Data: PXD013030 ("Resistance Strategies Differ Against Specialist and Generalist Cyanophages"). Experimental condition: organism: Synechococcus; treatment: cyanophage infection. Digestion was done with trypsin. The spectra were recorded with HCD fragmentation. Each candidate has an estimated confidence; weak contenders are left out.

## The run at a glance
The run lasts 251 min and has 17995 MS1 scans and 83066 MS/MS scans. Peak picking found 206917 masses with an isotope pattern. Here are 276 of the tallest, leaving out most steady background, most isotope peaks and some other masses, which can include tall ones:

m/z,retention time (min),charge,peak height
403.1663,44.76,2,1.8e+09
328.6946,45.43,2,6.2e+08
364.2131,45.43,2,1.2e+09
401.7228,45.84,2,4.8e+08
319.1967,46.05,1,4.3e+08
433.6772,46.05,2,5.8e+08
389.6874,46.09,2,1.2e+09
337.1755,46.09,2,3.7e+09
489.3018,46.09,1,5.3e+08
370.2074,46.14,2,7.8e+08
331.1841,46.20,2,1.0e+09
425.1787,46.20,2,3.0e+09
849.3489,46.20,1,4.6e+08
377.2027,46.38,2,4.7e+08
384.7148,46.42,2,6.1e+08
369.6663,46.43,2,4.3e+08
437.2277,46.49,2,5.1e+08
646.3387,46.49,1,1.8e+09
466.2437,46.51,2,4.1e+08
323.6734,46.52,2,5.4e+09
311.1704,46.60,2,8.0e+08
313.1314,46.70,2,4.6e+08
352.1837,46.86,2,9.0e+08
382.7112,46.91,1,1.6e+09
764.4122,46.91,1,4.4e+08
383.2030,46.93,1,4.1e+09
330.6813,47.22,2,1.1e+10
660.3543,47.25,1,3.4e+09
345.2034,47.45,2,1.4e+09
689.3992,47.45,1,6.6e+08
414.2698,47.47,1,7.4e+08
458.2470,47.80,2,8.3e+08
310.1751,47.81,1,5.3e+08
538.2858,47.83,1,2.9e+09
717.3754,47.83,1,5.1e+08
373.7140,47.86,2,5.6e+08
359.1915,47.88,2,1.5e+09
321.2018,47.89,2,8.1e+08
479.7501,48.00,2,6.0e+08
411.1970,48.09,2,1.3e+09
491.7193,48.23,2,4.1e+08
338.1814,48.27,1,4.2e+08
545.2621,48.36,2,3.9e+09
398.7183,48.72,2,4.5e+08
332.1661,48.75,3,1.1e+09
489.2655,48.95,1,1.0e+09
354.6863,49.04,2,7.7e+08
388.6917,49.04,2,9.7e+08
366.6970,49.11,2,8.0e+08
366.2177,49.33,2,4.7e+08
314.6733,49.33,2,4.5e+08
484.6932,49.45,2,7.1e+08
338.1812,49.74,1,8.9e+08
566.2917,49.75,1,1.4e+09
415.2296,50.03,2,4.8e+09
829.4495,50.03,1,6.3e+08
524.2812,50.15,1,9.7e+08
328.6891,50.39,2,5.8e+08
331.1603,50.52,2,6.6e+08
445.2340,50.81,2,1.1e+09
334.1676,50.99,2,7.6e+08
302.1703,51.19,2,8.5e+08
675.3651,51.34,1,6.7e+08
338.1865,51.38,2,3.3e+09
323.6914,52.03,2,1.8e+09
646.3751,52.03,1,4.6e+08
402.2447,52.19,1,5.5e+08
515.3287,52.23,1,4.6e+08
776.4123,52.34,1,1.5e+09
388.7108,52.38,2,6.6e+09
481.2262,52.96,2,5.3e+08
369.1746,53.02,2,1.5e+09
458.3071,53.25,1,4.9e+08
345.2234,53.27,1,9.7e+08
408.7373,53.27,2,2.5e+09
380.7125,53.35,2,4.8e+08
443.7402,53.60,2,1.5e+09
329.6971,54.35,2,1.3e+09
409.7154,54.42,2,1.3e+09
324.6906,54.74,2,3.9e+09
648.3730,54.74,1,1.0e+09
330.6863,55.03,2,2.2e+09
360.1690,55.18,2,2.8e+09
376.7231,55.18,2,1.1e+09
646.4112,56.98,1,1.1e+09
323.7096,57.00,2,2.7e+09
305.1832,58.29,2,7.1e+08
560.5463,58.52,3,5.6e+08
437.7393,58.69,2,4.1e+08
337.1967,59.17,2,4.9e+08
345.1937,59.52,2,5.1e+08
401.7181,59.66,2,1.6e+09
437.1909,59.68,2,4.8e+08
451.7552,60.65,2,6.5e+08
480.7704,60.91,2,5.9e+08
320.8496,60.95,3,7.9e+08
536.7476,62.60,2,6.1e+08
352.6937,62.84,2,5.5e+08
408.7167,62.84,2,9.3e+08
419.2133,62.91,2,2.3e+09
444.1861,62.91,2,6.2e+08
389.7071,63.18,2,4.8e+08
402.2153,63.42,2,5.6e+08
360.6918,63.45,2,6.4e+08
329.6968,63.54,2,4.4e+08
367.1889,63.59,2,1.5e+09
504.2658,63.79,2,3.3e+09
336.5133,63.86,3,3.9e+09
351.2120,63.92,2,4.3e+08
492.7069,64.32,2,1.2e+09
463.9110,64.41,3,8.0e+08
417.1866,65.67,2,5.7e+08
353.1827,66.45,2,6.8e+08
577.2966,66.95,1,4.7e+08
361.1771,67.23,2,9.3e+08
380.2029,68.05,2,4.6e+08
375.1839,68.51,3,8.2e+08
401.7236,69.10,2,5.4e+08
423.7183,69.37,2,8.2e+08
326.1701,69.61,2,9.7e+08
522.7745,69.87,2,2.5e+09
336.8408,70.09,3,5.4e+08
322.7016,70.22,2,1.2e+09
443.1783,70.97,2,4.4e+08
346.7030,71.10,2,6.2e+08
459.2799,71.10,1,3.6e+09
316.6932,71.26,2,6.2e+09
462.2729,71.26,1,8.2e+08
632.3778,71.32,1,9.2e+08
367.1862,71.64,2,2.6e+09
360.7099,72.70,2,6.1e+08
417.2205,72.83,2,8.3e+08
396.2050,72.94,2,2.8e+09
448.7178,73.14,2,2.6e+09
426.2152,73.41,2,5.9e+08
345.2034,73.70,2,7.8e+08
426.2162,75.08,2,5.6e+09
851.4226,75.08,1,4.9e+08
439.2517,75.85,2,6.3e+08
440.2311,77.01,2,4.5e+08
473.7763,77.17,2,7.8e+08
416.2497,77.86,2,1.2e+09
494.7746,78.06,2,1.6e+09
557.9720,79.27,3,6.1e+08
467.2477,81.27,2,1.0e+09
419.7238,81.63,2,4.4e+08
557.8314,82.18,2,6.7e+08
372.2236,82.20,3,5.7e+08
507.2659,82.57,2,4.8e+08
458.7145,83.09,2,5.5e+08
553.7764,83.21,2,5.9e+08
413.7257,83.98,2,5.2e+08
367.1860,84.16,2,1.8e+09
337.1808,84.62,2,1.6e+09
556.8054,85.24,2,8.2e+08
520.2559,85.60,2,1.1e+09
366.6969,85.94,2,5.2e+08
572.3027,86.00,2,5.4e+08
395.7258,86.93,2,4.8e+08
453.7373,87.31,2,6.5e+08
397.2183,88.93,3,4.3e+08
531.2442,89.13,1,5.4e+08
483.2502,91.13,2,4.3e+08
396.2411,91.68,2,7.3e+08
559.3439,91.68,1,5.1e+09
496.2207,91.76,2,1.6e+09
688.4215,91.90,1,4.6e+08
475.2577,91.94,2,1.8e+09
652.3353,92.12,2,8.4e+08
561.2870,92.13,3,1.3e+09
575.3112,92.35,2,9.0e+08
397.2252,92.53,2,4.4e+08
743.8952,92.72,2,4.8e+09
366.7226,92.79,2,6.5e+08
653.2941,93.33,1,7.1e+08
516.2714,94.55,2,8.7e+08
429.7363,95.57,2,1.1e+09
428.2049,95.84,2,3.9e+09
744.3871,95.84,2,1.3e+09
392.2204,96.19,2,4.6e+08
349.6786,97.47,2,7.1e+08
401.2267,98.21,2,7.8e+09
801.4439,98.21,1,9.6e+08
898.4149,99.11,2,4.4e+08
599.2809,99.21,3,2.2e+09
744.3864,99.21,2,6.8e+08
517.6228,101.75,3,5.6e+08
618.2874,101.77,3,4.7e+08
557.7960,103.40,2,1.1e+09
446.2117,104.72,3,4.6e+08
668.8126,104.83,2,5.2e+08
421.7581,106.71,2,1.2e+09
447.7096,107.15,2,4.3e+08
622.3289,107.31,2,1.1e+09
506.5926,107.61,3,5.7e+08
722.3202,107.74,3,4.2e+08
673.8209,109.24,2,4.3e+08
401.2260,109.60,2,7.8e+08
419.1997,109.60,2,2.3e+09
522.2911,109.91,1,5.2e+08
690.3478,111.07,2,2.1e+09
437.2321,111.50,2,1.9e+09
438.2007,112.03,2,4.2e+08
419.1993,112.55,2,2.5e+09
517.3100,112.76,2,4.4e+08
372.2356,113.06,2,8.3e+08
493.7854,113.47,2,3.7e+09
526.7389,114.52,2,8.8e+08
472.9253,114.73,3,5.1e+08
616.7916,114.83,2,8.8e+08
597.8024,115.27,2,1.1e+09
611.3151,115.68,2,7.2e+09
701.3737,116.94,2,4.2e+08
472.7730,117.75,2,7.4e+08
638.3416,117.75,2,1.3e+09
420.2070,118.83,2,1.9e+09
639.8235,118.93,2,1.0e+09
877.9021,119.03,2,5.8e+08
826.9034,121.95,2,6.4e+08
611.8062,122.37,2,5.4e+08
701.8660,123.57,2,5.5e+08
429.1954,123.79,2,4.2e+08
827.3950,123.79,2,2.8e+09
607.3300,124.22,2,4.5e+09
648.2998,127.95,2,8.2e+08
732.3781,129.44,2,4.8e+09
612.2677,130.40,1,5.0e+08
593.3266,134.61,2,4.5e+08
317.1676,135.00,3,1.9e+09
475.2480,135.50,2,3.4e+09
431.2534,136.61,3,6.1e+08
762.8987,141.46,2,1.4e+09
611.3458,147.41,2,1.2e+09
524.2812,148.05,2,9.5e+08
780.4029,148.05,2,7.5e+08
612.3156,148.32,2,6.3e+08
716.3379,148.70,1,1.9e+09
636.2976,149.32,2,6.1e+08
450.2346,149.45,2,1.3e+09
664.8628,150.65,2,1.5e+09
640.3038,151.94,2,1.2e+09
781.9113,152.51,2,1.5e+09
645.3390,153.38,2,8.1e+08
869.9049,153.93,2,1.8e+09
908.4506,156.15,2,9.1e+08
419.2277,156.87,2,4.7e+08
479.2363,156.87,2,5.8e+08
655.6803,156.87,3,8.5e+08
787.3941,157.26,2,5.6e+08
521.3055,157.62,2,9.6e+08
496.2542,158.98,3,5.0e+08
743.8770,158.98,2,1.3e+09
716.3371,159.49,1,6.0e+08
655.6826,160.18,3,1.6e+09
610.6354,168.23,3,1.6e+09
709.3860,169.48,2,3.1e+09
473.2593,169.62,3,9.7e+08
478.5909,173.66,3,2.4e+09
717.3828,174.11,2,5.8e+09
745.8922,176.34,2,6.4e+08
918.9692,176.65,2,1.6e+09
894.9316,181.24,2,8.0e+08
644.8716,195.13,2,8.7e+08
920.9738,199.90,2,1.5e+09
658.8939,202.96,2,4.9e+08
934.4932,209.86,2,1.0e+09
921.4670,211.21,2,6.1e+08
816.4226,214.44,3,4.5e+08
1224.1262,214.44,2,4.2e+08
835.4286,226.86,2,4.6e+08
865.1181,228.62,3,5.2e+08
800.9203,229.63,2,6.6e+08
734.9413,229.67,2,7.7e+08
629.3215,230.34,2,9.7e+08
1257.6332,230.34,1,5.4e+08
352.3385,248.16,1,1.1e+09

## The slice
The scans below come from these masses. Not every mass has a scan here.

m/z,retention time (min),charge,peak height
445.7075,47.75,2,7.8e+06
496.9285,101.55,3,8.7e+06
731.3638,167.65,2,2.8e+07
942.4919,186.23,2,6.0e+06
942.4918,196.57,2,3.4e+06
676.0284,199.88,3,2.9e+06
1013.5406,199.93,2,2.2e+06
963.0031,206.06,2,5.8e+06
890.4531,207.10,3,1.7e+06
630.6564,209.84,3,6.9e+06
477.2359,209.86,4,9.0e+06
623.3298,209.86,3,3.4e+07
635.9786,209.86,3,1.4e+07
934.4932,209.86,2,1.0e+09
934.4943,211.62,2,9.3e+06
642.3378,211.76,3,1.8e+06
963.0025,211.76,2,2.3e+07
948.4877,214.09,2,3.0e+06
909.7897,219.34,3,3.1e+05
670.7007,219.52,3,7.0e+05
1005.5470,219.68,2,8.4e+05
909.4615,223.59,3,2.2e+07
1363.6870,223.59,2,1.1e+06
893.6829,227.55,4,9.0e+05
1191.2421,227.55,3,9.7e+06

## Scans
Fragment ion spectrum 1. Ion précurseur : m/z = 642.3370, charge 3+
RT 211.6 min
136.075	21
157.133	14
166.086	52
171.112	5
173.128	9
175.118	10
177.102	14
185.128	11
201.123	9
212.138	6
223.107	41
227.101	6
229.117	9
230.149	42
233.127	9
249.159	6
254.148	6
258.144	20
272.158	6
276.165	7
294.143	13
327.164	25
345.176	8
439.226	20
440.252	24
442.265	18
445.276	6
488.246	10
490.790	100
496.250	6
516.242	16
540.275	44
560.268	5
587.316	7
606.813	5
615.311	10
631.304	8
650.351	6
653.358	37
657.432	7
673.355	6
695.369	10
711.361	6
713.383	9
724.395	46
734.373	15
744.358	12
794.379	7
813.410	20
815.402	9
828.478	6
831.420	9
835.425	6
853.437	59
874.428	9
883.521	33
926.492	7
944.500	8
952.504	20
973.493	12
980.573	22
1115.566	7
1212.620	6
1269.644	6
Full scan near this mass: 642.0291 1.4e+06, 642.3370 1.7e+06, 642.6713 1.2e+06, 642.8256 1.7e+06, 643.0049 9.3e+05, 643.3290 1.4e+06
Likeliest peptide: [+57.0215]-SLSLPTGPYVEALTYTR (0.50)
Fragment annotation: [(136.075, "imm Y"), (157.133, "internal AL-28"), (173.128, "internal LS-28"), (175.118, "y1"), (185.128, "internal AL"), (201.123, "internal LS"), (229.117, "internal VE"), (230.149, "a2"), (258.144, "b2"), (276.165, "y2"), (327.164, "b3-18"), (345.176, "b3"), (439.226, "y3"), (440.252, "b4-18"), (516.242, "internal PTGPY"), (540.275, "y4"), (560.268, "internal PYVEA"), (606.813, "y10(2+)"), (615.311, "internal PTGPYV"), (653.358, "y5"), (673.355, "internal PYVEAL"), (695.369, "b7-18"), (713.383, "b7"), (724.395, "y6"), (734.373, "y13(2+)"), (835.425, "y7-18"), (853.437, "y7"), (952.504, "y8"), (973.493, "b9"), (1115.566, "y9"), (1212.620, "y10"), (1269.644, "y11")]

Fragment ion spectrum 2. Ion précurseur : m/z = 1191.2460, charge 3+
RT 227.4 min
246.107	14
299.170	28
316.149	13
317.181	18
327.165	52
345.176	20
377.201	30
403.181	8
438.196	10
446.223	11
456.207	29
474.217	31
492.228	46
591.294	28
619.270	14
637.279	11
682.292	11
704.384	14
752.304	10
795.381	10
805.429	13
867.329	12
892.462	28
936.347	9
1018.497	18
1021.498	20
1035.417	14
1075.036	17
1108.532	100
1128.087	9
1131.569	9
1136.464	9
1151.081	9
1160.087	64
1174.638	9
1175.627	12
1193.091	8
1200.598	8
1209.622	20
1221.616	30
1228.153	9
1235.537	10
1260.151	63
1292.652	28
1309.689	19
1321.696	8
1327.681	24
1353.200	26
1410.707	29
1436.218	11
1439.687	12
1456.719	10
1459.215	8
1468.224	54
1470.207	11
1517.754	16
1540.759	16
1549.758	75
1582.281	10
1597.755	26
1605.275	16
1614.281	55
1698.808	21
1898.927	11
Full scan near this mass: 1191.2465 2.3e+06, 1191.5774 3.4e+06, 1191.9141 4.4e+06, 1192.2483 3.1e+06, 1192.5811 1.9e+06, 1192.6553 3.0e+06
Likeliest peptide: ASSVEYDDSVTVGILHSLTGTM[+15.9949]AISESTLVDTEK (0.99)
Fragment annotation: [(246.107, "b3"), (316.149, "internal SVE"), (317.181, "a4"), (327.165, "b4-18"), (345.176, "b4"), (377.201, "y3"), (403.181, "internal SSVE"), (446.223, "a5"), (456.207, "b5-18"), (474.217, "b5"), (492.228, "y4"), (591.294, "y5"), (619.270, "b6-18"), (637.279, "b6"), (704.384, "y6"), (752.304, "b7"), (805.429, "y7"), (867.329, "b8"), (892.462, "y8"), (936.347, "b9-18"), (1018.497, "y19(2+)"), (1021.498, "y9"), (1035.417, "b10-18"), (1075.036, "y20(2+)"), (1108.532, "y10"), (1128.087, "y22-64(2+)"), (1131.569, "y21(2+)"), (1136.464, "b11-18"), (1151.081, "y22-18(2+)"), (1160.087, "y22(2+)"), (1200.598, "y23-18(2+)"), (1209.622, "y23(2+)"), (1221.616, "y11"), (1228.153, "y24-64(2+)"), (1235.537, "b12-18"), (1260.151, "y24(2+)"), (1292.652, "y12"), (1309.689, "y25(2+)"), (1353.200, "y26(2+)"), (1410.707, "y27(2+)"), (1436.218, "y28-64(2+)"), (1439.687, "y13"), (1459.215, "y28-18(2+)"), (1468.224, "y28(2+)"), (1517.754, "y29-64(2+)"), (1540.759, "y14"), (1549.758, "y29(2+)"), (1582.281, "y30-64(2+)"), (1597.755, "y15"), (1605.275, "y30-18(2+)"), (1614.281, "y30(2+)"), (1698.808, "y16"), (1898.927, "y18")]

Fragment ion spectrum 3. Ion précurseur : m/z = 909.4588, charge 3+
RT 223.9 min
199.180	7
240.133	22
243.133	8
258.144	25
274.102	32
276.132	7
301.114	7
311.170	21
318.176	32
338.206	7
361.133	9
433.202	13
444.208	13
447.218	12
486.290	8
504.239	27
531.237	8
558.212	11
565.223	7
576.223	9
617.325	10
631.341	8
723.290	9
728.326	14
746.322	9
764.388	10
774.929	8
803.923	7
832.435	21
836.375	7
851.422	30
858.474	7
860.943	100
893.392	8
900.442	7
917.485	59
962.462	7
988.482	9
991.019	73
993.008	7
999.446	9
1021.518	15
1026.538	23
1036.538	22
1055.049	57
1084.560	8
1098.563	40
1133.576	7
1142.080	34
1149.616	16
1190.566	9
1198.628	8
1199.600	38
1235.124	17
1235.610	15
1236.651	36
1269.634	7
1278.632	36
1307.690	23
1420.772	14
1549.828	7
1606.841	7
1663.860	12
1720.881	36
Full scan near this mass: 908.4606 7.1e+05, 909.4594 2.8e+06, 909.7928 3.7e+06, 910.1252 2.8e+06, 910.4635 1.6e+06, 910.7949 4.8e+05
Likeliest peptide: AVSADSSGAFIGGGELASLK[+57.0215]SFIADGNK (0.90)
Fragment annotation: [(240.133, "b3-18"), (243.133, "internal EL"), (258.144, "b3"), (274.102, "internal SAD"), (276.132, "internal GAF"), (301.114, "internal GGGE"), (311.170, "b4-18"), (318.176, "y3"), (361.133, "internal SADS"), (433.202, "y4"), (444.208, "b5"), (504.239, "y5"), (531.237, "b6"), (617.325, "y6"), (746.322, "b9"), (764.388, "y7"), (803.923, "y15(2+)"), (832.435, "y16(2+)"), (851.422, "y8"), (860.943, "y17(2+)"), (893.392, "b10"), (917.485, "y18(2+)"), (991.019, "y19(2+)"), (1026.538, "y20(2+)"), (1036.538, "y9"), (1055.049, "y21(2+)"), (1098.563, "y22(2+)"), (1133.576, "y23-17(2+)"), (1142.080, "y23(2+)"), (1149.616, "y10"), (1199.600, "y24(2+)"), (1236.651, "y11"), (1278.632, "y26(2+)"), (1307.690, "y12"), (1420.772, "y13"), (1549.828, "y14"), (1606.841, "y15"), (1663.860, "y16"), (1720.881, "y17")]

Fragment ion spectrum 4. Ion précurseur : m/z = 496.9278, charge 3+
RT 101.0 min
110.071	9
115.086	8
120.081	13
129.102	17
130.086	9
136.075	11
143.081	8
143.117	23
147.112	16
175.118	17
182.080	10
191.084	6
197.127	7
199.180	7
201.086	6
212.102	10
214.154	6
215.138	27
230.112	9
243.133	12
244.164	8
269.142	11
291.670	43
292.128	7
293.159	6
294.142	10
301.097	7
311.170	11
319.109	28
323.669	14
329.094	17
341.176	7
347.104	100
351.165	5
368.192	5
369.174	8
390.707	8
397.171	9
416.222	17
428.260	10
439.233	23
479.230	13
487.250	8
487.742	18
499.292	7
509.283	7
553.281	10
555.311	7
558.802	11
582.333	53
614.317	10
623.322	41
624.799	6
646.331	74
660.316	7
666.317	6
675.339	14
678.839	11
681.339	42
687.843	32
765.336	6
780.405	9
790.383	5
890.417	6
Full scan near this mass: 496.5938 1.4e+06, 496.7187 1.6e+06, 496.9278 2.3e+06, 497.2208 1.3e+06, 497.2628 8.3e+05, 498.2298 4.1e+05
Likeliest peptide: LEENAIDRGETLK selected as M+1 (0.80)
Fragment annotation: [(129.102, "y1-18"), (130.086, "y1-17"), (147.112, "y1"), (215.138, "a2"), (243.133, "b2"), (558.802, "y10(2+)"), (614.317, "y11-18(2+)"), (623.322, "y11(2+)"), (678.839, "y12-18(2+)"), (687.843, "y12(2+)")]

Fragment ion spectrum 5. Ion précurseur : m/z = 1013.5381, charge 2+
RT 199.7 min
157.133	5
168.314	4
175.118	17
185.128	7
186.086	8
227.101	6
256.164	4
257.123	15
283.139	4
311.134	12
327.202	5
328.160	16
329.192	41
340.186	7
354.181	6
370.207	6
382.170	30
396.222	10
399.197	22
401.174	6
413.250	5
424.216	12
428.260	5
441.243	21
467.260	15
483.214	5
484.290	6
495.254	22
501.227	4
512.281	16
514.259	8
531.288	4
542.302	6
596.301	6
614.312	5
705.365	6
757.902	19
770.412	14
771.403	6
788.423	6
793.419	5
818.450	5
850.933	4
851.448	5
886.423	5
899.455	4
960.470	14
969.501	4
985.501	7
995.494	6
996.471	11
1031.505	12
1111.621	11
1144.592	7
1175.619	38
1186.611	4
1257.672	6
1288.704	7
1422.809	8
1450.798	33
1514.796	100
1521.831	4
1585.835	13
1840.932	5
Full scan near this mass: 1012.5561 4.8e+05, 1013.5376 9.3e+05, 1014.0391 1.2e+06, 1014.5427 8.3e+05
Likeliest peptide: AIANAAPELPLM[+15.9949]LYNVPGR (0.99)
Fragment annotation: [(157.133, "a2"), (175.118, "y1"), (185.128, "b2"), (186.086, "internal AN"), (227.101, "internal PE"), (256.164, "b3"), (257.123, "internal ANA"), (328.160, "internal ANAA"), (329.192, "y3"), (340.186, "internal PEL"), (370.207, "b4"), (413.250, "a5"), (424.216, "b5-17"), (428.260, "y4"), (441.243, "b5"), (495.254, "b6-17"), (512.281, "b6"), (542.302, "y5"), (705.365, "y6"), (757.902, "y13(2+)"), (793.419, "y14(2+)"), (818.450, "y7"), (969.501, "y18-17(2+)"), (1111.621, "y10-64"), (1175.619, "y10"), (1288.704, "y11"), (1450.798, "y13-64"), (1514.796, "y13"), (1521.831, "y14-64"), (1585.835, "y14")]

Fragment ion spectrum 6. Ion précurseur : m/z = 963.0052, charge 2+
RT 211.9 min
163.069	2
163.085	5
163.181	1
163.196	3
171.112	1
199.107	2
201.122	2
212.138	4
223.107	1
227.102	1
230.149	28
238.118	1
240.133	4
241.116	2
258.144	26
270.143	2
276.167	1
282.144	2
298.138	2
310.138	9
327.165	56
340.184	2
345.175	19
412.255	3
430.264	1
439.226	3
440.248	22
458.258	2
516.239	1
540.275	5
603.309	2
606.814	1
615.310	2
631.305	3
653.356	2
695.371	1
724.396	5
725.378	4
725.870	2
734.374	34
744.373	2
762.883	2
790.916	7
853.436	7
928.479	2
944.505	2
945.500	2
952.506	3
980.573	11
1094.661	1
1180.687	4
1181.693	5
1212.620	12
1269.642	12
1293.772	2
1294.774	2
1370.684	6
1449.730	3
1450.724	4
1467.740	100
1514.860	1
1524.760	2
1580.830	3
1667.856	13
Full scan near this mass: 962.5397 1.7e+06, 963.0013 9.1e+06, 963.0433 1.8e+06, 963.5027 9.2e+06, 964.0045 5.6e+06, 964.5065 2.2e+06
Likeliest peptide: [+57.0215]-SLSLPTGPYVEALTYTR (0.70)
Fragment annotation: [(171.112, "internal PT-28"), (199.107, "internal PT"), (201.122, "internal LS"), (230.149, "a2"), (240.133, "b2-18"), (258.144, "b2"), (276.167, "y2"), (327.165, "b3-18"), (345.175, "b3"), (430.264, "a4"), (439.226, "y3"), (440.248, "b4-18"), (458.258, "b4"), (516.239, "internal PTGPY"), (540.275, "y4"), (606.814, "y10(2+)"), (615.310, "internal PTGPYV"), (653.356, "y5"), (695.371, "b7-18"), (724.396, "y6"), (734.374, "y13(2+)"), (790.916, "y14(2+)"), (853.436, "y7"), (952.506, "y8"), (1212.620, "y10"), (1269.642, "y11"), (1370.684, "y12"), (1449.730, "y13-18"), (1450.724, "y13-17"), (1467.740, "y13"), (1580.830, "y14"), (1667.856, "y15")]

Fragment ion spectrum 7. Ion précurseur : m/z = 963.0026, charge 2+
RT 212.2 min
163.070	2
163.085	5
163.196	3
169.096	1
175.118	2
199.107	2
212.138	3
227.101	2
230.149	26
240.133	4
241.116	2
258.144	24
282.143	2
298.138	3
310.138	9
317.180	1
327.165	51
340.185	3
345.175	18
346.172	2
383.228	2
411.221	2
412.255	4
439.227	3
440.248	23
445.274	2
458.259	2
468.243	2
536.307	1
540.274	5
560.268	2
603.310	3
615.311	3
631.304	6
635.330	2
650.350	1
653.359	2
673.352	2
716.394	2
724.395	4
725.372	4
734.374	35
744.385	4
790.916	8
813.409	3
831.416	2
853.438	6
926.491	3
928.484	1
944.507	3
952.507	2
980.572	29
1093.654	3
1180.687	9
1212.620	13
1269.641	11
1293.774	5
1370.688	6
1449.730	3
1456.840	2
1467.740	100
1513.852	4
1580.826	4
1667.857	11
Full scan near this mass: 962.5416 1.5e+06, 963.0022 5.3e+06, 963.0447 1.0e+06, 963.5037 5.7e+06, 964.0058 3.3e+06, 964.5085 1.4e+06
Likeliest peptide: [+57.0215]-SLSLPTGPYVEALTYTR (0.70)
Fragment annotation: [(175.118, "y1"), (199.107, "internal PT"), (230.149, "a2"), (240.133, "b2-18"), (258.144, "b2"), (317.180, "a3"), (327.165, "b3-18"), (345.175, "b3"), (439.227, "y3"), (440.248, "b4-18"), (458.259, "b4"), (468.243, "y8-17(2+)"), (540.274, "y4"), (560.268, "internal PYVEA"), (615.311, "internal PTGPYV"), (635.330, "y11(2+)"), (653.359, "y5"), (673.352, "internal PYVEAL"), (724.395, "y6"), (725.372, "y13-18(2+)"), (734.374, "y13(2+)"), (790.916, "y14(2+)"), (853.438, "y7"), (952.507, "y8"), (1212.620, "y10"), (1269.641, "y11"), (1370.688, "y12"), (1449.730, "y13-18"), (1467.740, "y13"), (1580.826, "y14"), (1667.857, "y15")]

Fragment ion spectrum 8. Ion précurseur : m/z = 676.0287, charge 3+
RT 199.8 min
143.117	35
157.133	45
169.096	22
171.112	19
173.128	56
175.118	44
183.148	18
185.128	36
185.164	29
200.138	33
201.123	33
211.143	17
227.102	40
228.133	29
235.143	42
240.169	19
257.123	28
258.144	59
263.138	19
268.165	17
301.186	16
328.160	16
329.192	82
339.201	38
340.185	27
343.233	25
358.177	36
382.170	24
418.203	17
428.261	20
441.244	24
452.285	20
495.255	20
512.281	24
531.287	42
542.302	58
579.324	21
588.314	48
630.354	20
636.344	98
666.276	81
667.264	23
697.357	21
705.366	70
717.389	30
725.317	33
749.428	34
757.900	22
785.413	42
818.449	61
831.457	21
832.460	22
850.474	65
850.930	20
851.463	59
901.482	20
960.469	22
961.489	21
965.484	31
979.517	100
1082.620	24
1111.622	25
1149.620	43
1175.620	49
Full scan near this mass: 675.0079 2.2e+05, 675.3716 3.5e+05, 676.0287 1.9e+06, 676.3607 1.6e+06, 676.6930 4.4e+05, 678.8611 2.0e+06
Same neutral mass as scan 5, in a different charge state and at about the same time. Recurring here: that scan's y1, y3, y4, y5, y6, y7, y10 and y13(2+).
Likeliest peptide: AIANAAPELPLM[+15.9949]LYNVPGR (0.99)
Fragment annotation: [(157.133, "a2"), (175.118, "y1"), (185.128, "b2"), (257.123, "internal ANA"), (263.138, "y5-17(2+)"), (328.160, "internal ANAA"), (329.192, "y3"), (340.185, "internal PEL"), (358.177, "internal PLM[+15.9949]"), (428.261, "y4"), (441.244, "b5"), (495.255, "b6-17"), (512.281, "b6"), (542.302, "y5"), (588.314, "y10(2+)"), (636.344, "y11-17(2+)"), (697.357, "internal PELPLM[+15.9949]"), (705.366, "y6"), (757.900, "y13(2+)"), (818.449, "y7"), (851.463, "b9"), (901.482, "y8-64"), (965.484, "y8"), (1111.622, "y10-64"), (1175.620, "y10")]

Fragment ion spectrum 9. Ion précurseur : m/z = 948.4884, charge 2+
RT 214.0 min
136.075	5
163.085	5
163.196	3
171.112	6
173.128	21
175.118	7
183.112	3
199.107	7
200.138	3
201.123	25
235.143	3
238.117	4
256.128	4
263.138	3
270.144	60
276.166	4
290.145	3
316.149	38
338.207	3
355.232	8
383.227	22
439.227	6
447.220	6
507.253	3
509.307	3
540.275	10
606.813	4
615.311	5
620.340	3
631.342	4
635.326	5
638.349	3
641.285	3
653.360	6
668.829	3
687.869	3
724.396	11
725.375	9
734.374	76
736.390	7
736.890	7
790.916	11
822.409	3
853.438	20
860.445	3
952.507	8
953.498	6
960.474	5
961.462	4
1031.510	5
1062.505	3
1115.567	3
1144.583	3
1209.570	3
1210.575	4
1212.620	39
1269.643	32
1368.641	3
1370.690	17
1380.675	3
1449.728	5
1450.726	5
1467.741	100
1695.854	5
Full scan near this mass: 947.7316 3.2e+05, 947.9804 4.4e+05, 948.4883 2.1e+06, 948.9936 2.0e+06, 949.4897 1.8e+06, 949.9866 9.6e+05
Likeliest peptide: SLS[+27.9949]LPTGPYVEALTYTR (0.90)
Fragment annotation: [(136.075, "imm Y"), (171.112, "internal PT-28"), (173.128, "a2"), (175.118, "y1"), (183.112, "b2-18"), (199.107, "internal PT"), (201.123, "b2"), (235.143, "internal YV-28"), (238.117, "internal PTG-18"), (256.128, "internal PTG"), (263.138, "internal YV"), (276.166, "y2"), (316.149, "b3"), (439.227, "y3"), (540.275, "y4"), (606.813, "y10(2+)"), (615.311, "internal PTGPYV"), (635.326, "y11(2+)"), (653.360, "y5"), (724.396, "y6"), (725.375, "y13-18(2+)"), (734.374, "y13(2+)"), (790.916, "y14(2+)"), (853.438, "y7"), (952.507, "y8"), (1115.567, "y9"), (1212.620, "y10"), (1269.643, "y11"), (1370.690, "y12"), (1449.728, "y13-18"), (1450.726, "y13-17"), (1467.741, "y13"), (1695.854, "y15")]

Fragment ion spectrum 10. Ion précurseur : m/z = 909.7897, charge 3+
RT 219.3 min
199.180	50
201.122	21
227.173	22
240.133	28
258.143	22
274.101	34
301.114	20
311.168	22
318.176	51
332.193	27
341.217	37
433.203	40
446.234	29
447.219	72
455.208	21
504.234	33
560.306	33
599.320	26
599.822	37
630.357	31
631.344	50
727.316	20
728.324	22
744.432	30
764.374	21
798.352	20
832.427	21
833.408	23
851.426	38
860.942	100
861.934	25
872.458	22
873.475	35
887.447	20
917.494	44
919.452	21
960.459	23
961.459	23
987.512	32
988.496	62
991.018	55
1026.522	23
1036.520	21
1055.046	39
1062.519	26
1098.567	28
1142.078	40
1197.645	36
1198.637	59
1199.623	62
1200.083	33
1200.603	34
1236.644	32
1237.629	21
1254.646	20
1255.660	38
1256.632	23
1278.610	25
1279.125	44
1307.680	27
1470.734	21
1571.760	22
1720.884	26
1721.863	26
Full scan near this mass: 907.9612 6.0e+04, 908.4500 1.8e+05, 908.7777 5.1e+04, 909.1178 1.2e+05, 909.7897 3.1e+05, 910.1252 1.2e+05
Likeliest peptide: AVSADSSGAFIGGGELASLK[+58.0055]SFIADGNK (0.35)
Fragment annotation: [(240.133, "b3-18"), (258.143, "b3"), (274.101, "internal SAD"), (301.114, "internal GGGE"), (311.168, "b4-18"), (318.176, "y3"), (332.193, "internal AFI"), (433.203, "y4"), (447.219, "internal FIAD"), (504.234, "y5"), (599.320, "y6-18"), (728.324, "b9-18"), (833.408, "y8-18"), (851.426, "y8"), (1200.083, "y24(2+)"), (1237.629, "y11"), (1279.125, "y26(2+)"), (1721.863, "y17")]

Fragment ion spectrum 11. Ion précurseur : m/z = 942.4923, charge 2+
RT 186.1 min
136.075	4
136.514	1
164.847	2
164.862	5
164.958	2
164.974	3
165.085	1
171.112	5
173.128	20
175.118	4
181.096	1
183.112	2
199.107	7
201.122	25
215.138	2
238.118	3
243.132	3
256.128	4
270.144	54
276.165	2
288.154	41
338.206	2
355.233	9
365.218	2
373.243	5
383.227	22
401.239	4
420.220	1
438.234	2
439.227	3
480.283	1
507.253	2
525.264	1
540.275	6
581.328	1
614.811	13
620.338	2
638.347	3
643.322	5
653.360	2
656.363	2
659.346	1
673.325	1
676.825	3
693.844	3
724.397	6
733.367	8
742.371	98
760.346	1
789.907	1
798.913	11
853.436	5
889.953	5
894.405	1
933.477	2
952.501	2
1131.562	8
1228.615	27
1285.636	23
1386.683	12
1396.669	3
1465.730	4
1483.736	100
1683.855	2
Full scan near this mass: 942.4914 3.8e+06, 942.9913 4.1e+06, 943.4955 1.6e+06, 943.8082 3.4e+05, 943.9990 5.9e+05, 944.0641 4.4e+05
Likeliest peptide: SLSLPTGP[+15.9949]YVEALTYTR (0.40)
Fragment annotation: [(136.075, "imm Y"), (171.112, "internal PT-28"), (173.128, "a2"), (175.118, "y1"), (181.096, "internal PT-18"), (183.112, "b2-18"), (199.107, "internal PT"), (201.122, "b2"), (215.138, "internal LT"), (238.118, "internal PTG-18"), (256.128, "internal PTG"), (270.144, "b3-18"), (276.165, "y2"), (288.154, "b3"), (373.243, "a4"), (383.227, "b4-18"), (401.239, "b4"), (439.227, "y3"), (480.283, "b5-18"), (540.275, "y4"), (581.328, "b6-18"), (614.811, "y10(2+)"), (638.347, "b7-18"), (643.322, "y11(2+)"), (653.360, "y5"), (656.363, "b7"), (693.844, "y12(2+)"), (724.397, "y6"), (733.367, "y13-18(2+)"), (742.371, "y13(2+)"), (789.907, "y14-18(2+)"), (798.913, "y14(2+)"), (853.436, "y7"), (933.477, "parent-18(2+)"), (952.501, "y8"), (1228.615, "y10"), (1285.636, "y11"), (1386.683, "y12"), (1465.730, "y13-18"), (1483.736, "y13"), (1683.855, "y15")]

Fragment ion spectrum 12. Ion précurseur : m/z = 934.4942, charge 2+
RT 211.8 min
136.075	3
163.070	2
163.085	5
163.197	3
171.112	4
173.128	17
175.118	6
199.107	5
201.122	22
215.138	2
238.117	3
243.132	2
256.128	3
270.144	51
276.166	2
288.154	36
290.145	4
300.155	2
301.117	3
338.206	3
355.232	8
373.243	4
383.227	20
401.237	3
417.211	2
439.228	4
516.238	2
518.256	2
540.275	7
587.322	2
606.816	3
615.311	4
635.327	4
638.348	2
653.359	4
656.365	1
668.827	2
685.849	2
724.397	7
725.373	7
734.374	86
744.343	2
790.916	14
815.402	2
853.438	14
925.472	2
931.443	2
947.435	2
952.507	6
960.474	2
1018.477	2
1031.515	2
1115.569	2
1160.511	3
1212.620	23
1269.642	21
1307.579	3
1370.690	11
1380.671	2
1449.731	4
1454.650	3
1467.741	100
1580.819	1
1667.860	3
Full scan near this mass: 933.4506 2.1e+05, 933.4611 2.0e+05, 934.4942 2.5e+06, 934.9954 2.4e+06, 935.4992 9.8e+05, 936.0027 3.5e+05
Against scan 9, this peptide measures about 27.99 Da lighter. Recurring here: that scan's y10, y10(2+), y11, y11(2+), y12, y13, y13(2+) and y14(2+). Moved by the same mass: scan 9's b3 to 288.154, y15 to 1667.860.
Likeliest peptide: SLSLPTGPYVEALTYTR (0.99)
Fragment annotation: [(136.075, "imm Y"), (171.112, "internal PT-28"), (173.128, "a2"), (175.118, "y1"), (199.107, "internal PT"), (201.122, "b2"), (215.138, "internal LT"), (238.117, "internal PTG-18"), (256.128, "internal PTG"), (270.144, "b3-18"), (276.166, "y2"), (288.154, "b3"), (300.155, "internal VEA"), (373.243, "a4"), (383.227, "b4-18"), (401.237, "b4"), (417.211, "internal GPYV"), (439.228, "y3"), (540.275, "y4"), (606.816, "y10(2+)"), (615.311, "internal PTGPYV"), (635.327, "y11(2+)"), (638.348, "b7-18"), (653.359, "y5"), (656.365, "b7"), (685.849, "y12(2+)"), (724.397, "y6"), (725.373, "y13-18(2+)"), (734.374, "y13(2+)"), (790.916, "y14(2+)"), (853.438, "y7"), (952.507, "y8"), (1115.569, "y9"), (1212.620, "y10"), (1269.642, "y11"), (1370.690, "y12"), (1449.731, "y13-18"), (1467.741, "y13"), (1580.819, "y14"), (1667.860, "y15")]

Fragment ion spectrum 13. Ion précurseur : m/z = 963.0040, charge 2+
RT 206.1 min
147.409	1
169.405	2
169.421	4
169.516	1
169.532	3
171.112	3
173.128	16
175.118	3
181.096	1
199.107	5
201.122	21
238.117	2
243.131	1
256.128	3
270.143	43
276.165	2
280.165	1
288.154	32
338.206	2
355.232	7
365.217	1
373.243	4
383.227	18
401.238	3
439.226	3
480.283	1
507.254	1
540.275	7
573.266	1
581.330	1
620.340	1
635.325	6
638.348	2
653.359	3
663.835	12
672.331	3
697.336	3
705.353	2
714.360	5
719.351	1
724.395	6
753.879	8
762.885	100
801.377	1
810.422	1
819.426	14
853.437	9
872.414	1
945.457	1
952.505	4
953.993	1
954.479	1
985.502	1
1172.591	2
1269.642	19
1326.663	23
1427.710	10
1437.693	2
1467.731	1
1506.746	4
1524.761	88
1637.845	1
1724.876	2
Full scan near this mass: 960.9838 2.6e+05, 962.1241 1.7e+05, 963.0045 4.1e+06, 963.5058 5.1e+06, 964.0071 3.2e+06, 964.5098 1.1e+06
Likeliest peptide: unassigned

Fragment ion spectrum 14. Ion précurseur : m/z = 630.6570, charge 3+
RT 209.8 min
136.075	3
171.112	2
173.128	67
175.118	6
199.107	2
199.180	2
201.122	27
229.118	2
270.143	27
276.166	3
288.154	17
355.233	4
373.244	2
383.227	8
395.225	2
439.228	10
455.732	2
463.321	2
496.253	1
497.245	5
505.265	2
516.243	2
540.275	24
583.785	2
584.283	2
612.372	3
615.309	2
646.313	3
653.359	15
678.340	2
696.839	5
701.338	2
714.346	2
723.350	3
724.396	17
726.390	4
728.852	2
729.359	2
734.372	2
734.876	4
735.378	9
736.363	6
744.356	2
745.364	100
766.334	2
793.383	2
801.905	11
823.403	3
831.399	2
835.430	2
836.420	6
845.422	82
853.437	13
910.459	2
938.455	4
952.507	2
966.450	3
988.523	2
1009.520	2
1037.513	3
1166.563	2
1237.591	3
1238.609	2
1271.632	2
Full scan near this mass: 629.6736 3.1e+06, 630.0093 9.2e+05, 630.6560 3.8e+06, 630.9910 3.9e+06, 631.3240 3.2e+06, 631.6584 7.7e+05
Likeliest peptide: no confident match

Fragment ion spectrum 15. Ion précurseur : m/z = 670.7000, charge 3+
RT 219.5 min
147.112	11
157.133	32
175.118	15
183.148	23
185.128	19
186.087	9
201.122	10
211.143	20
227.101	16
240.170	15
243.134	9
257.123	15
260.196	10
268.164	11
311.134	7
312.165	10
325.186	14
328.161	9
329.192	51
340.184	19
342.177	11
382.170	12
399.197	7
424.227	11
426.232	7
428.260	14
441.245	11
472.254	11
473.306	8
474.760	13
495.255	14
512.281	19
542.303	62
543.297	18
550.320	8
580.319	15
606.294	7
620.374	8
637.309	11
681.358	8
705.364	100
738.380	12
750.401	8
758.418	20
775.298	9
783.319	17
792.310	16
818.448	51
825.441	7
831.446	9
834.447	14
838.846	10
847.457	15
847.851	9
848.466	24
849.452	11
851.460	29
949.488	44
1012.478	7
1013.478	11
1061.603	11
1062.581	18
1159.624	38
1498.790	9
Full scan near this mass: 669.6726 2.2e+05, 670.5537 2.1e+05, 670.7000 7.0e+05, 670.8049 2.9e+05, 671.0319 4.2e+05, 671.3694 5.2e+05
Relative to scan 5, this peptide measures about 15.98 Da lighter. Shared peaks include scan 5's b5, b6, y1, y3, y4, y5, y6 and y7. Shifted by that mass: scan 5's y10 to 1159.624, y13 to 1498.790.
Likeliest peptide: AIANAAPELPLMLYNVPGR (0.99)
Fragment annotation: [(157.133, "a2"), (175.118, "y1"), (183.148, "internal LP-28"), (185.128, "b2"), (186.087, "internal AN"), (211.143, "internal LP"), (227.101, "internal PE"), (243.134, "internal EL"), (257.123, "internal ANA"), (312.165, "y3-17"), (328.161, "internal ANAA"), (329.192, "y3"), (340.184, "internal PEL"), (428.260, "y4"), (441.245, "b5"), (495.255, "b6-17"), (512.281, "b6"), (542.303, "y5"), (550.320, "internal PELPL"), (580.319, "y10(2+)"), (681.358, "internal PELPLM"), (705.364, "y6"), (738.380, "b8"), (818.448, "y7"), (851.460, "b9"), (949.488, "y8"), (1061.603, "b11"), (1062.581, "y9"), (1159.624, "y10"), (1498.790, "y13")]

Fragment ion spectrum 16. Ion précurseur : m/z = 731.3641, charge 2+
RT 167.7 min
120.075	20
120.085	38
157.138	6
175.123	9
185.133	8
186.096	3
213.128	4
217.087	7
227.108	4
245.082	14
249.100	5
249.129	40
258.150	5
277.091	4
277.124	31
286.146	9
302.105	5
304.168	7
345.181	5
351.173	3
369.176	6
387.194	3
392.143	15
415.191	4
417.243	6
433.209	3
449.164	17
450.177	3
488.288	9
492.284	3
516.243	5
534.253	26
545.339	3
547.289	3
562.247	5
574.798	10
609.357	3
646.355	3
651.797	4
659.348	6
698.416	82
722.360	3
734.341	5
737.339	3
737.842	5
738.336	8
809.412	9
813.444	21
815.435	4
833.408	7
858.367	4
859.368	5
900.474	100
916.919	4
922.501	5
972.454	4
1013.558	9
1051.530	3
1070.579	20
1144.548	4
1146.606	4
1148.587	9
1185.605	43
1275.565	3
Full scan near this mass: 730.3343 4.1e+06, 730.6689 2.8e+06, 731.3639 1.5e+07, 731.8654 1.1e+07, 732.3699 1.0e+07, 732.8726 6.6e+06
Likeliest peptide: FEN[+0.9840]GISDPIALER (0.99)
Fragment annotation: [(286.146, "y2-18"), (392.143, "b3"), (417.243, "y3"), (449.164, "b4"), (534.253, "a5"), (562.247, "b5"), (698.416, "y6"), (722.360, "parent-18(2+)"), (813.444, "y7"), (900.474, "y8"), (1013.558, "y9"), (1070.579, "y10"), (1185.605, "y11")]

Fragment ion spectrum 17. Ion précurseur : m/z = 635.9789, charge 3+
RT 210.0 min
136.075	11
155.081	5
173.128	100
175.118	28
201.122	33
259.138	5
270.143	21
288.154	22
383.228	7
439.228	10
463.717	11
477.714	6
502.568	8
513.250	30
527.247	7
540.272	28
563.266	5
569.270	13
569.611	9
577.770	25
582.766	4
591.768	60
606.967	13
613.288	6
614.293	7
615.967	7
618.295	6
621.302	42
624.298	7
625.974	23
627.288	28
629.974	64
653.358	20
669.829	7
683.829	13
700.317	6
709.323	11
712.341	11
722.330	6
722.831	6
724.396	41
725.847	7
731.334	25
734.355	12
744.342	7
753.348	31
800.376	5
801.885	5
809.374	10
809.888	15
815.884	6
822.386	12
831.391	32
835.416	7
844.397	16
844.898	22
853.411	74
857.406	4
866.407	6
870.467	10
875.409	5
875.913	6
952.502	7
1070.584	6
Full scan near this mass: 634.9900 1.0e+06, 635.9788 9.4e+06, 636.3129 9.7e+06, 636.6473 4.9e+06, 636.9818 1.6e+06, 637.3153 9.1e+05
Relative to scan 12, this peptide measures about 37.94 Da heavier. The peaks in common include that scan's b2, b3, y1, y3, y4, y5 and y6. Shifted by that mass, divided by the ion's charge: scan 12's y13(2+) to 753.348, y14(2+) to 809.888.
Likeliest peptide: SLSLPTGPYVEALTYTR + a calcium ion in place of two protons (+37.947 Da) (site open) (0.90)
Fragment annotation: [(136.075, "imm Y"), (155.081, "internal GP"), (173.128, "a2"), (175.118, "y1"), (201.122, "b2"), (259.138, "y2-17"), (270.143, "b3-18"), (288.154, "b3"), (383.228, "b4-18"), (439.228, "y3"), (540.272, "y4"), (569.270, "y15(3+)"), (606.967, "y16(3+)"), (629.974, "parent-18(3+)"), (653.358, "y5"), (724.396, "y6"), (744.342, "y13-18(2+)"), (753.348, "y13(2+)"), (809.888, "y14(2+)"), (844.397, "y15-18(2+)"), (844.898, "y15-17(2+)"), (853.411, "y15(2+)")]

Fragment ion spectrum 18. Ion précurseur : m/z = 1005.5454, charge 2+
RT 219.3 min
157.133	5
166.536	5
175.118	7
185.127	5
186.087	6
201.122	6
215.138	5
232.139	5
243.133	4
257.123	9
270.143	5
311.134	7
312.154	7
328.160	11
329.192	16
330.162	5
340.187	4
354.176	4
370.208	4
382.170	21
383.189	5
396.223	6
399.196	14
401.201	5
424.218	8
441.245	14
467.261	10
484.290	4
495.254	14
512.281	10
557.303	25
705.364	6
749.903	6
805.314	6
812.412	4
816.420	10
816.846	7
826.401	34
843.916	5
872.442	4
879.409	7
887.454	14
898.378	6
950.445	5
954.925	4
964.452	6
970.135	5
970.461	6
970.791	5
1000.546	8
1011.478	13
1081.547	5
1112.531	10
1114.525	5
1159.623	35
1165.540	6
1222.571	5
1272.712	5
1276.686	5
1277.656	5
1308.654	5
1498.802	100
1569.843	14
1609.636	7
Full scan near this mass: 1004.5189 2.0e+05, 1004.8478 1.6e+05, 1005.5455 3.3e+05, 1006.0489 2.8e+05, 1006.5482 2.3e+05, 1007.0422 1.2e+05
The same neutral mass as scan 15, at another charge and at about the same time. Recurring here: scan 15's b2, b5, b6, y1, y3, y6, y10 and y13.
Likeliest peptide: AIANAAPELPLMLYNVPGR (0.99)
Fragment annotation: [(157.133, "a2"), (175.118, "y1"), (185.127, "b2"), (186.087, "internal AN"), (215.138, "internal EL-28"), (232.139, "y2"), (243.133, "internal EL"), (257.123, "internal ANA"), (328.160, "internal ANAA"), (329.192, "y3"), (340.187, "internal PEL"), (354.176, "internal NAAP"), (370.208, "b4"), (424.218, "b5-17"), (441.245, "b5"), (495.254, "b6-17"), (512.281, "b6"), (705.364, "y6"), (749.903, "y13(2+)"), (1159.623, "y10"), (1272.712, "y11"), (1498.802, "y13"), (1569.843, "y14")]

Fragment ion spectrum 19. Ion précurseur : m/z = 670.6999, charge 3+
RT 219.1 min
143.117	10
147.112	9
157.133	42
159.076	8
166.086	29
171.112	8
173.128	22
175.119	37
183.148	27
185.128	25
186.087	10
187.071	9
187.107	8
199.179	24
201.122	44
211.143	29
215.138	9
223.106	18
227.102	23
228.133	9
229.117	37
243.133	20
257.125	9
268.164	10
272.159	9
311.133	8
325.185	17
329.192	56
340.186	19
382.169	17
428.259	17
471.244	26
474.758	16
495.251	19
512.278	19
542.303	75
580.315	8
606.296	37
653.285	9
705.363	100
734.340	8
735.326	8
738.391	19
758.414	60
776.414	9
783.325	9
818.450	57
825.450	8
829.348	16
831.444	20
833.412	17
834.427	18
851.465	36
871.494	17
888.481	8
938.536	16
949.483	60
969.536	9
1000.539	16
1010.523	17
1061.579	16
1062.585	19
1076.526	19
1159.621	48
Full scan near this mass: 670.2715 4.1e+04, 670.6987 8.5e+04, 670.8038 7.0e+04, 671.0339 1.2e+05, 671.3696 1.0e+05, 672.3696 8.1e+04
Same precursor as scan 15 and at about the same time. Recurring here: that scan's y4, y5, y6, y7, y8, y9, y10 and y10(2+).
Likeliest peptide: AIANAAPELPLMLYNVPGR (0.99)
Fragment annotation: [(157.133, "a2"), (175.119, "y1"), (183.148, "internal LP-28"), (185.128, "b2"), (186.087, "internal AN"), (211.143, "internal LP"), (215.138, "internal EL-28"), (227.102, "internal PE"), (243.133, "internal EL"), (257.125, "internal ANA"), (329.192, "y3"), (340.186, "internal PEL"), (428.259, "y4"), (495.251, "b6-17"), (512.278, "b6"), (542.303, "y5"), (580.315, "y10(2+)"), (705.363, "y6"), (776.414, "y14-18(2+)"), (818.450, "y7"), (834.427, "b9-17"), (851.465, "b9"), (949.483, "y8"), (1061.579, "b11"), (1062.585, "y9"), (1159.621, "y10")]

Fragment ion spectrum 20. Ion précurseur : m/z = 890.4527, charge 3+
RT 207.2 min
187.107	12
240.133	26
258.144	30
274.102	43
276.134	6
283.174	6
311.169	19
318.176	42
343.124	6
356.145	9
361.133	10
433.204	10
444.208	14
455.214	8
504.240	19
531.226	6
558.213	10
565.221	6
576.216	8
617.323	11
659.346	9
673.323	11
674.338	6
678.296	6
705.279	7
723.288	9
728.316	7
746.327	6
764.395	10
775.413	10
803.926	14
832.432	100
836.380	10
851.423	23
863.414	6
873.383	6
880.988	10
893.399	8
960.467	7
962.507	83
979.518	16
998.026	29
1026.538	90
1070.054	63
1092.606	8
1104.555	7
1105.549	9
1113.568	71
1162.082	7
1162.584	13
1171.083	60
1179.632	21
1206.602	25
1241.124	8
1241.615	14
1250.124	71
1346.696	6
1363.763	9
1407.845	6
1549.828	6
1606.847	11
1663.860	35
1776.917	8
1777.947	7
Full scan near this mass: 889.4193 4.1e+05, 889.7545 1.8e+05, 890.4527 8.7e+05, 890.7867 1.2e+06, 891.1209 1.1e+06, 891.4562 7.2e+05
Relative to scan 3, this peptide measures about 57.02 Da lighter. Shared peaks include that scan's b9, b10, y3, y4, y5, y6, y7 and y8. Moved by the same mass: that scan's y9 to 979.518, y10 to 1092.606, y11 to 1179.632, y13 to 1363.763, y15 to 1549.828.
Likeliest peptide: AVSADSSGAFIGGGELASLKSFIADGNK (0.99)
Fragment annotation: [(187.107, "internal VS"), (240.133, "b3-18"), (258.144, "b3"), (274.102, "internal SAD"), (276.134, "internal GAF"), (311.169, "b4-18"), (318.176, "y3"), (361.133, "internal SADS"), (433.204, "y4"), (444.208, "b5"), (504.240, "y5"), (617.323, "y6"), (728.316, "b9-18"), (746.327, "b9"), (764.395, "y7"), (775.413, "y15(2+)"), (803.926, "y16(2+)"), (832.432, "y17(2+)"), (851.423, "y8"), (893.399, "b10"), (962.507, "y19(2+)"), (979.518, "y9"), (998.026, "y20(2+)"), (1026.538, "y21(2+)"), (1070.054, "y22(2+)"), (1092.606, "y10"), (1104.555, "y23-18(2+)"), (1113.568, "y23(2+)"), (1162.082, "y24-18(2+)"), (1162.584, "y24-18(2+) 13C"), (1171.083, "y24(2+)"), (1179.632, "y11"), (1206.602, "y25(2+)"), (1241.124, "y26-18(2+)"), (1241.615, "y26-17(2+)"), (1250.124, "y26(2+)"), (1363.763, "y13"), (1549.828, "y15"), (1606.847, "y16"), (1663.860, "y17")]

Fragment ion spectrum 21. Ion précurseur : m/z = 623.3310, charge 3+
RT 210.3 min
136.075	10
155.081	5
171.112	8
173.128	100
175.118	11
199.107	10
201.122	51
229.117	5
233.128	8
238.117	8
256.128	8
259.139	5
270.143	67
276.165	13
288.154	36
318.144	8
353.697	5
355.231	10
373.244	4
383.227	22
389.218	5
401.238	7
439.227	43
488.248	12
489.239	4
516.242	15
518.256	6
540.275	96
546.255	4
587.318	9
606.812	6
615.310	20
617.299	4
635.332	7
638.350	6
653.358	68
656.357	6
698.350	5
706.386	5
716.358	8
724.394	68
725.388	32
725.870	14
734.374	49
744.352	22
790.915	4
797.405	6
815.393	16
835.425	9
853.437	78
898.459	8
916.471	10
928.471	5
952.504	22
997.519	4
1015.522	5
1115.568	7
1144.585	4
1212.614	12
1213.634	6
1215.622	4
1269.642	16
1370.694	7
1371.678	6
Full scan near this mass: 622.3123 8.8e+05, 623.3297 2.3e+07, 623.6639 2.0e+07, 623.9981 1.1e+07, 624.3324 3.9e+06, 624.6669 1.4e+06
Same neutral mass as scan 12, at another charge. Recurring here: that scan's y8, y9, y10, y10(2+), y11, y12, y13(2+) and y14(2+).
Likeliest peptide: SLSLPTGPYVEALTYTR (0.99)
Fragment annotation: [(136.075, "imm Y"), (155.081, "internal GP"), (171.112, "internal PT-28"), (173.128, "a2"), (175.118, "y1"), (199.107, "internal PT"), (201.122, "b2"), (229.117, "internal VE"), (238.117, "internal PTG-18"), (256.128, "internal PTG"), (259.139, "y2-17"), (270.143, "b3-18"), (276.165, "y2"), (288.154, "b3"), (318.144, "internal GPY"), (353.697, "y6-18(2+)"), (373.244, "a4"), (383.227, "b4-18"), (401.238, "b4"), (439.227, "y3"), (516.242, "internal PTGPY"), (540.275, "y4"), (606.812, "y10(2+)"), (615.310, "internal PTGPYV"), (638.350, "b7-18"), (653.358, "y5"), (656.357, "b7"), (706.386, "y6-18"), (724.394, "y6"), (734.374, "y13(2+)"), (790.915, "y14(2+)"), (835.425, "y7-18"), (853.437, "y7"), (898.459, "b9-18"), (916.471, "b9"), (952.504, "y8"), (1115.568, "y9"), (1144.585, "b11"), (1212.614, "y10"), (1215.622, "b12"), (1269.642, "y11"), (1370.694, "y12")]

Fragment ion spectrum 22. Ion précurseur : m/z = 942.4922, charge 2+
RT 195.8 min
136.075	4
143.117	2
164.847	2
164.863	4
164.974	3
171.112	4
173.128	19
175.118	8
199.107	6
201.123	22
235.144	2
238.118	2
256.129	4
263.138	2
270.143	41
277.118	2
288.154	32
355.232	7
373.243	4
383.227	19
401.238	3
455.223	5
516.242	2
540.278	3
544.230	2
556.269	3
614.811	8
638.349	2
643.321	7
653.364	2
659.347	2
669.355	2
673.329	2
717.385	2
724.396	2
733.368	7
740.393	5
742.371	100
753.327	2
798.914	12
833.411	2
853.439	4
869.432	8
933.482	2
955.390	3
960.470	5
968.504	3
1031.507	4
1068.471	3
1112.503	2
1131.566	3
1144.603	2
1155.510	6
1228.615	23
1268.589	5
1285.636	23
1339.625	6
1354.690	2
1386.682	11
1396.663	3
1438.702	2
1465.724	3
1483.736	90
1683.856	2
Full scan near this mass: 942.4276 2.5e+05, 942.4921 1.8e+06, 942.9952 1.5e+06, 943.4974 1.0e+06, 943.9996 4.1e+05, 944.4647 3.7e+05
Likeliest peptide: none found

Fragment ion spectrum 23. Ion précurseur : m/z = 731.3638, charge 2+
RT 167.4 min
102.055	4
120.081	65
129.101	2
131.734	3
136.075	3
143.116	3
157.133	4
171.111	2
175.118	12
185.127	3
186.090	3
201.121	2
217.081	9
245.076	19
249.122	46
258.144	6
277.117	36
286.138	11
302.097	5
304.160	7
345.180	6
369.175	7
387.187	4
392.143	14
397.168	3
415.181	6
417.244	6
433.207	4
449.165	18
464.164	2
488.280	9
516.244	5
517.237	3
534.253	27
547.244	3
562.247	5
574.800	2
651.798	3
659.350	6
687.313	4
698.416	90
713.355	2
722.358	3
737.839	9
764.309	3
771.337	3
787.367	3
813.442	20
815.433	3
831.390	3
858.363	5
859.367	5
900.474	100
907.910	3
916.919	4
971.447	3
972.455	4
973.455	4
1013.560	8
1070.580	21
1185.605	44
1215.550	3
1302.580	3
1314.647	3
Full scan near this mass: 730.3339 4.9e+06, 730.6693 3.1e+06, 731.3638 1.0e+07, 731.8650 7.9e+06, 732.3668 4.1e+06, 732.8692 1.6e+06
The same precursor as scan 16 and at about the same time. The peaks in common include scan 16's b5, y3, y6, y7, y8, y9, y10 and y11.
Likeliest peptide: FEN[+0.9840]GISDPIALER (0.99)
Fragment annotation: [(102.055, "imm E"), (120.081, "imm F"), (143.116, "internal GI-28"), (157.133, "internal IA-28"), (171.111, "internal GI"), (175.118, "y1"), (185.127, "internal IA"), (201.121, "internal IS"), (217.081, "internal EN[+0.9840]-28"), (245.076, "internal EN[+0.9840]"), (249.122, "a2"), (258.144, "internal GIS"), (277.117, "b2"), (286.138, "internal N[+0.9840]GI"), (302.097, "internal EN[+0.9840]G"), (304.160, "y2"), (392.143, "b3"), (415.181, "internal EN[+0.9840]GI"), (417.244, "y3"), (449.165, "b4"), (488.280, "y4"), (534.253, "a5"), (562.247, "b5"), (698.416, "y6"), (722.358, "parent-18(2+)"), (764.309, "b7"), (813.442, "y7"), (900.474, "y8"), (1013.560, "y9"), (1070.580, "y10"), (1185.605, "y11"), (1314.647, "y12")]

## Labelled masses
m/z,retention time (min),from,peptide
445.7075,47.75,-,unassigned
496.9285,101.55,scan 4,LEENAIDRGETLK selected as M+1 (uncertain)
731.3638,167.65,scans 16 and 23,FEN[+0.9840]GISDPIALER
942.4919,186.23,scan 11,SLSLPTGP[+15.9949]YVEALTYTR (only a guess)
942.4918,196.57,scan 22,unassigned
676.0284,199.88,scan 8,AIANAAPELPLM[+15.9949]LYNVPGR
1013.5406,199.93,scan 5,AIANAAPELPLM[+15.9949]LYNVPGR
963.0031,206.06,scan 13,unassigned
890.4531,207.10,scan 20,AVSADSSGAFIGGGELASLKSFIADGNK
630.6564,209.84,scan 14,unassigned
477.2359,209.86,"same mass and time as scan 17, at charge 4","SLSLPTGPYVEALTYTR, carrying a calcium ion in place of two protons (+37.947 Da) at an undetermined site"
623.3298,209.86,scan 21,SLSLPTGPYVEALTYTR
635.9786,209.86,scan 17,"SLSLPTGPYVEALTYTR plus a calcium ion in place of two protons (+37.947 Da), site not determined"
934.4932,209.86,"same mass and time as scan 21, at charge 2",SLSLPTGPYVEALTYTR
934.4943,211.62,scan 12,SLSLPTGPYVEALTYTR
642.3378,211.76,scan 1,[+57.0215]-SLSLPTGPYVEALTYTR (uncertain)
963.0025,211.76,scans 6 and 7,[+57.0215]-SLSLPTGPYVEALTYTR (uncertain)
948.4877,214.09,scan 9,SLS[+27.9949]LPTGPYVEALTYTR
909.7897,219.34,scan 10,AVSADSSGAFIGGGELASLK[+58.0055]SFIADGNK (only a guess)
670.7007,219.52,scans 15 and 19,AIANAAPELPLMLYNVPGR
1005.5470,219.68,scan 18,AIANAAPELPLMLYNVPGR
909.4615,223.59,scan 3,AVSADSSGAFIGGGELASLK[+57.0215]SFIADGNK
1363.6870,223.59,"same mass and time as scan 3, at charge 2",AVSADSSGAFIGGGELASLK[+57.0215]SFIADGNK
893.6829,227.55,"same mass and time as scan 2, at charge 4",ASSVEYDDSVTVGILHSLTGTM[+15.9949]AISESTLVDTEK
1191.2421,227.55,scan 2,ASSVEYDDSVTVGILHSLTGTM[+15.9949]AISESTLVDTEK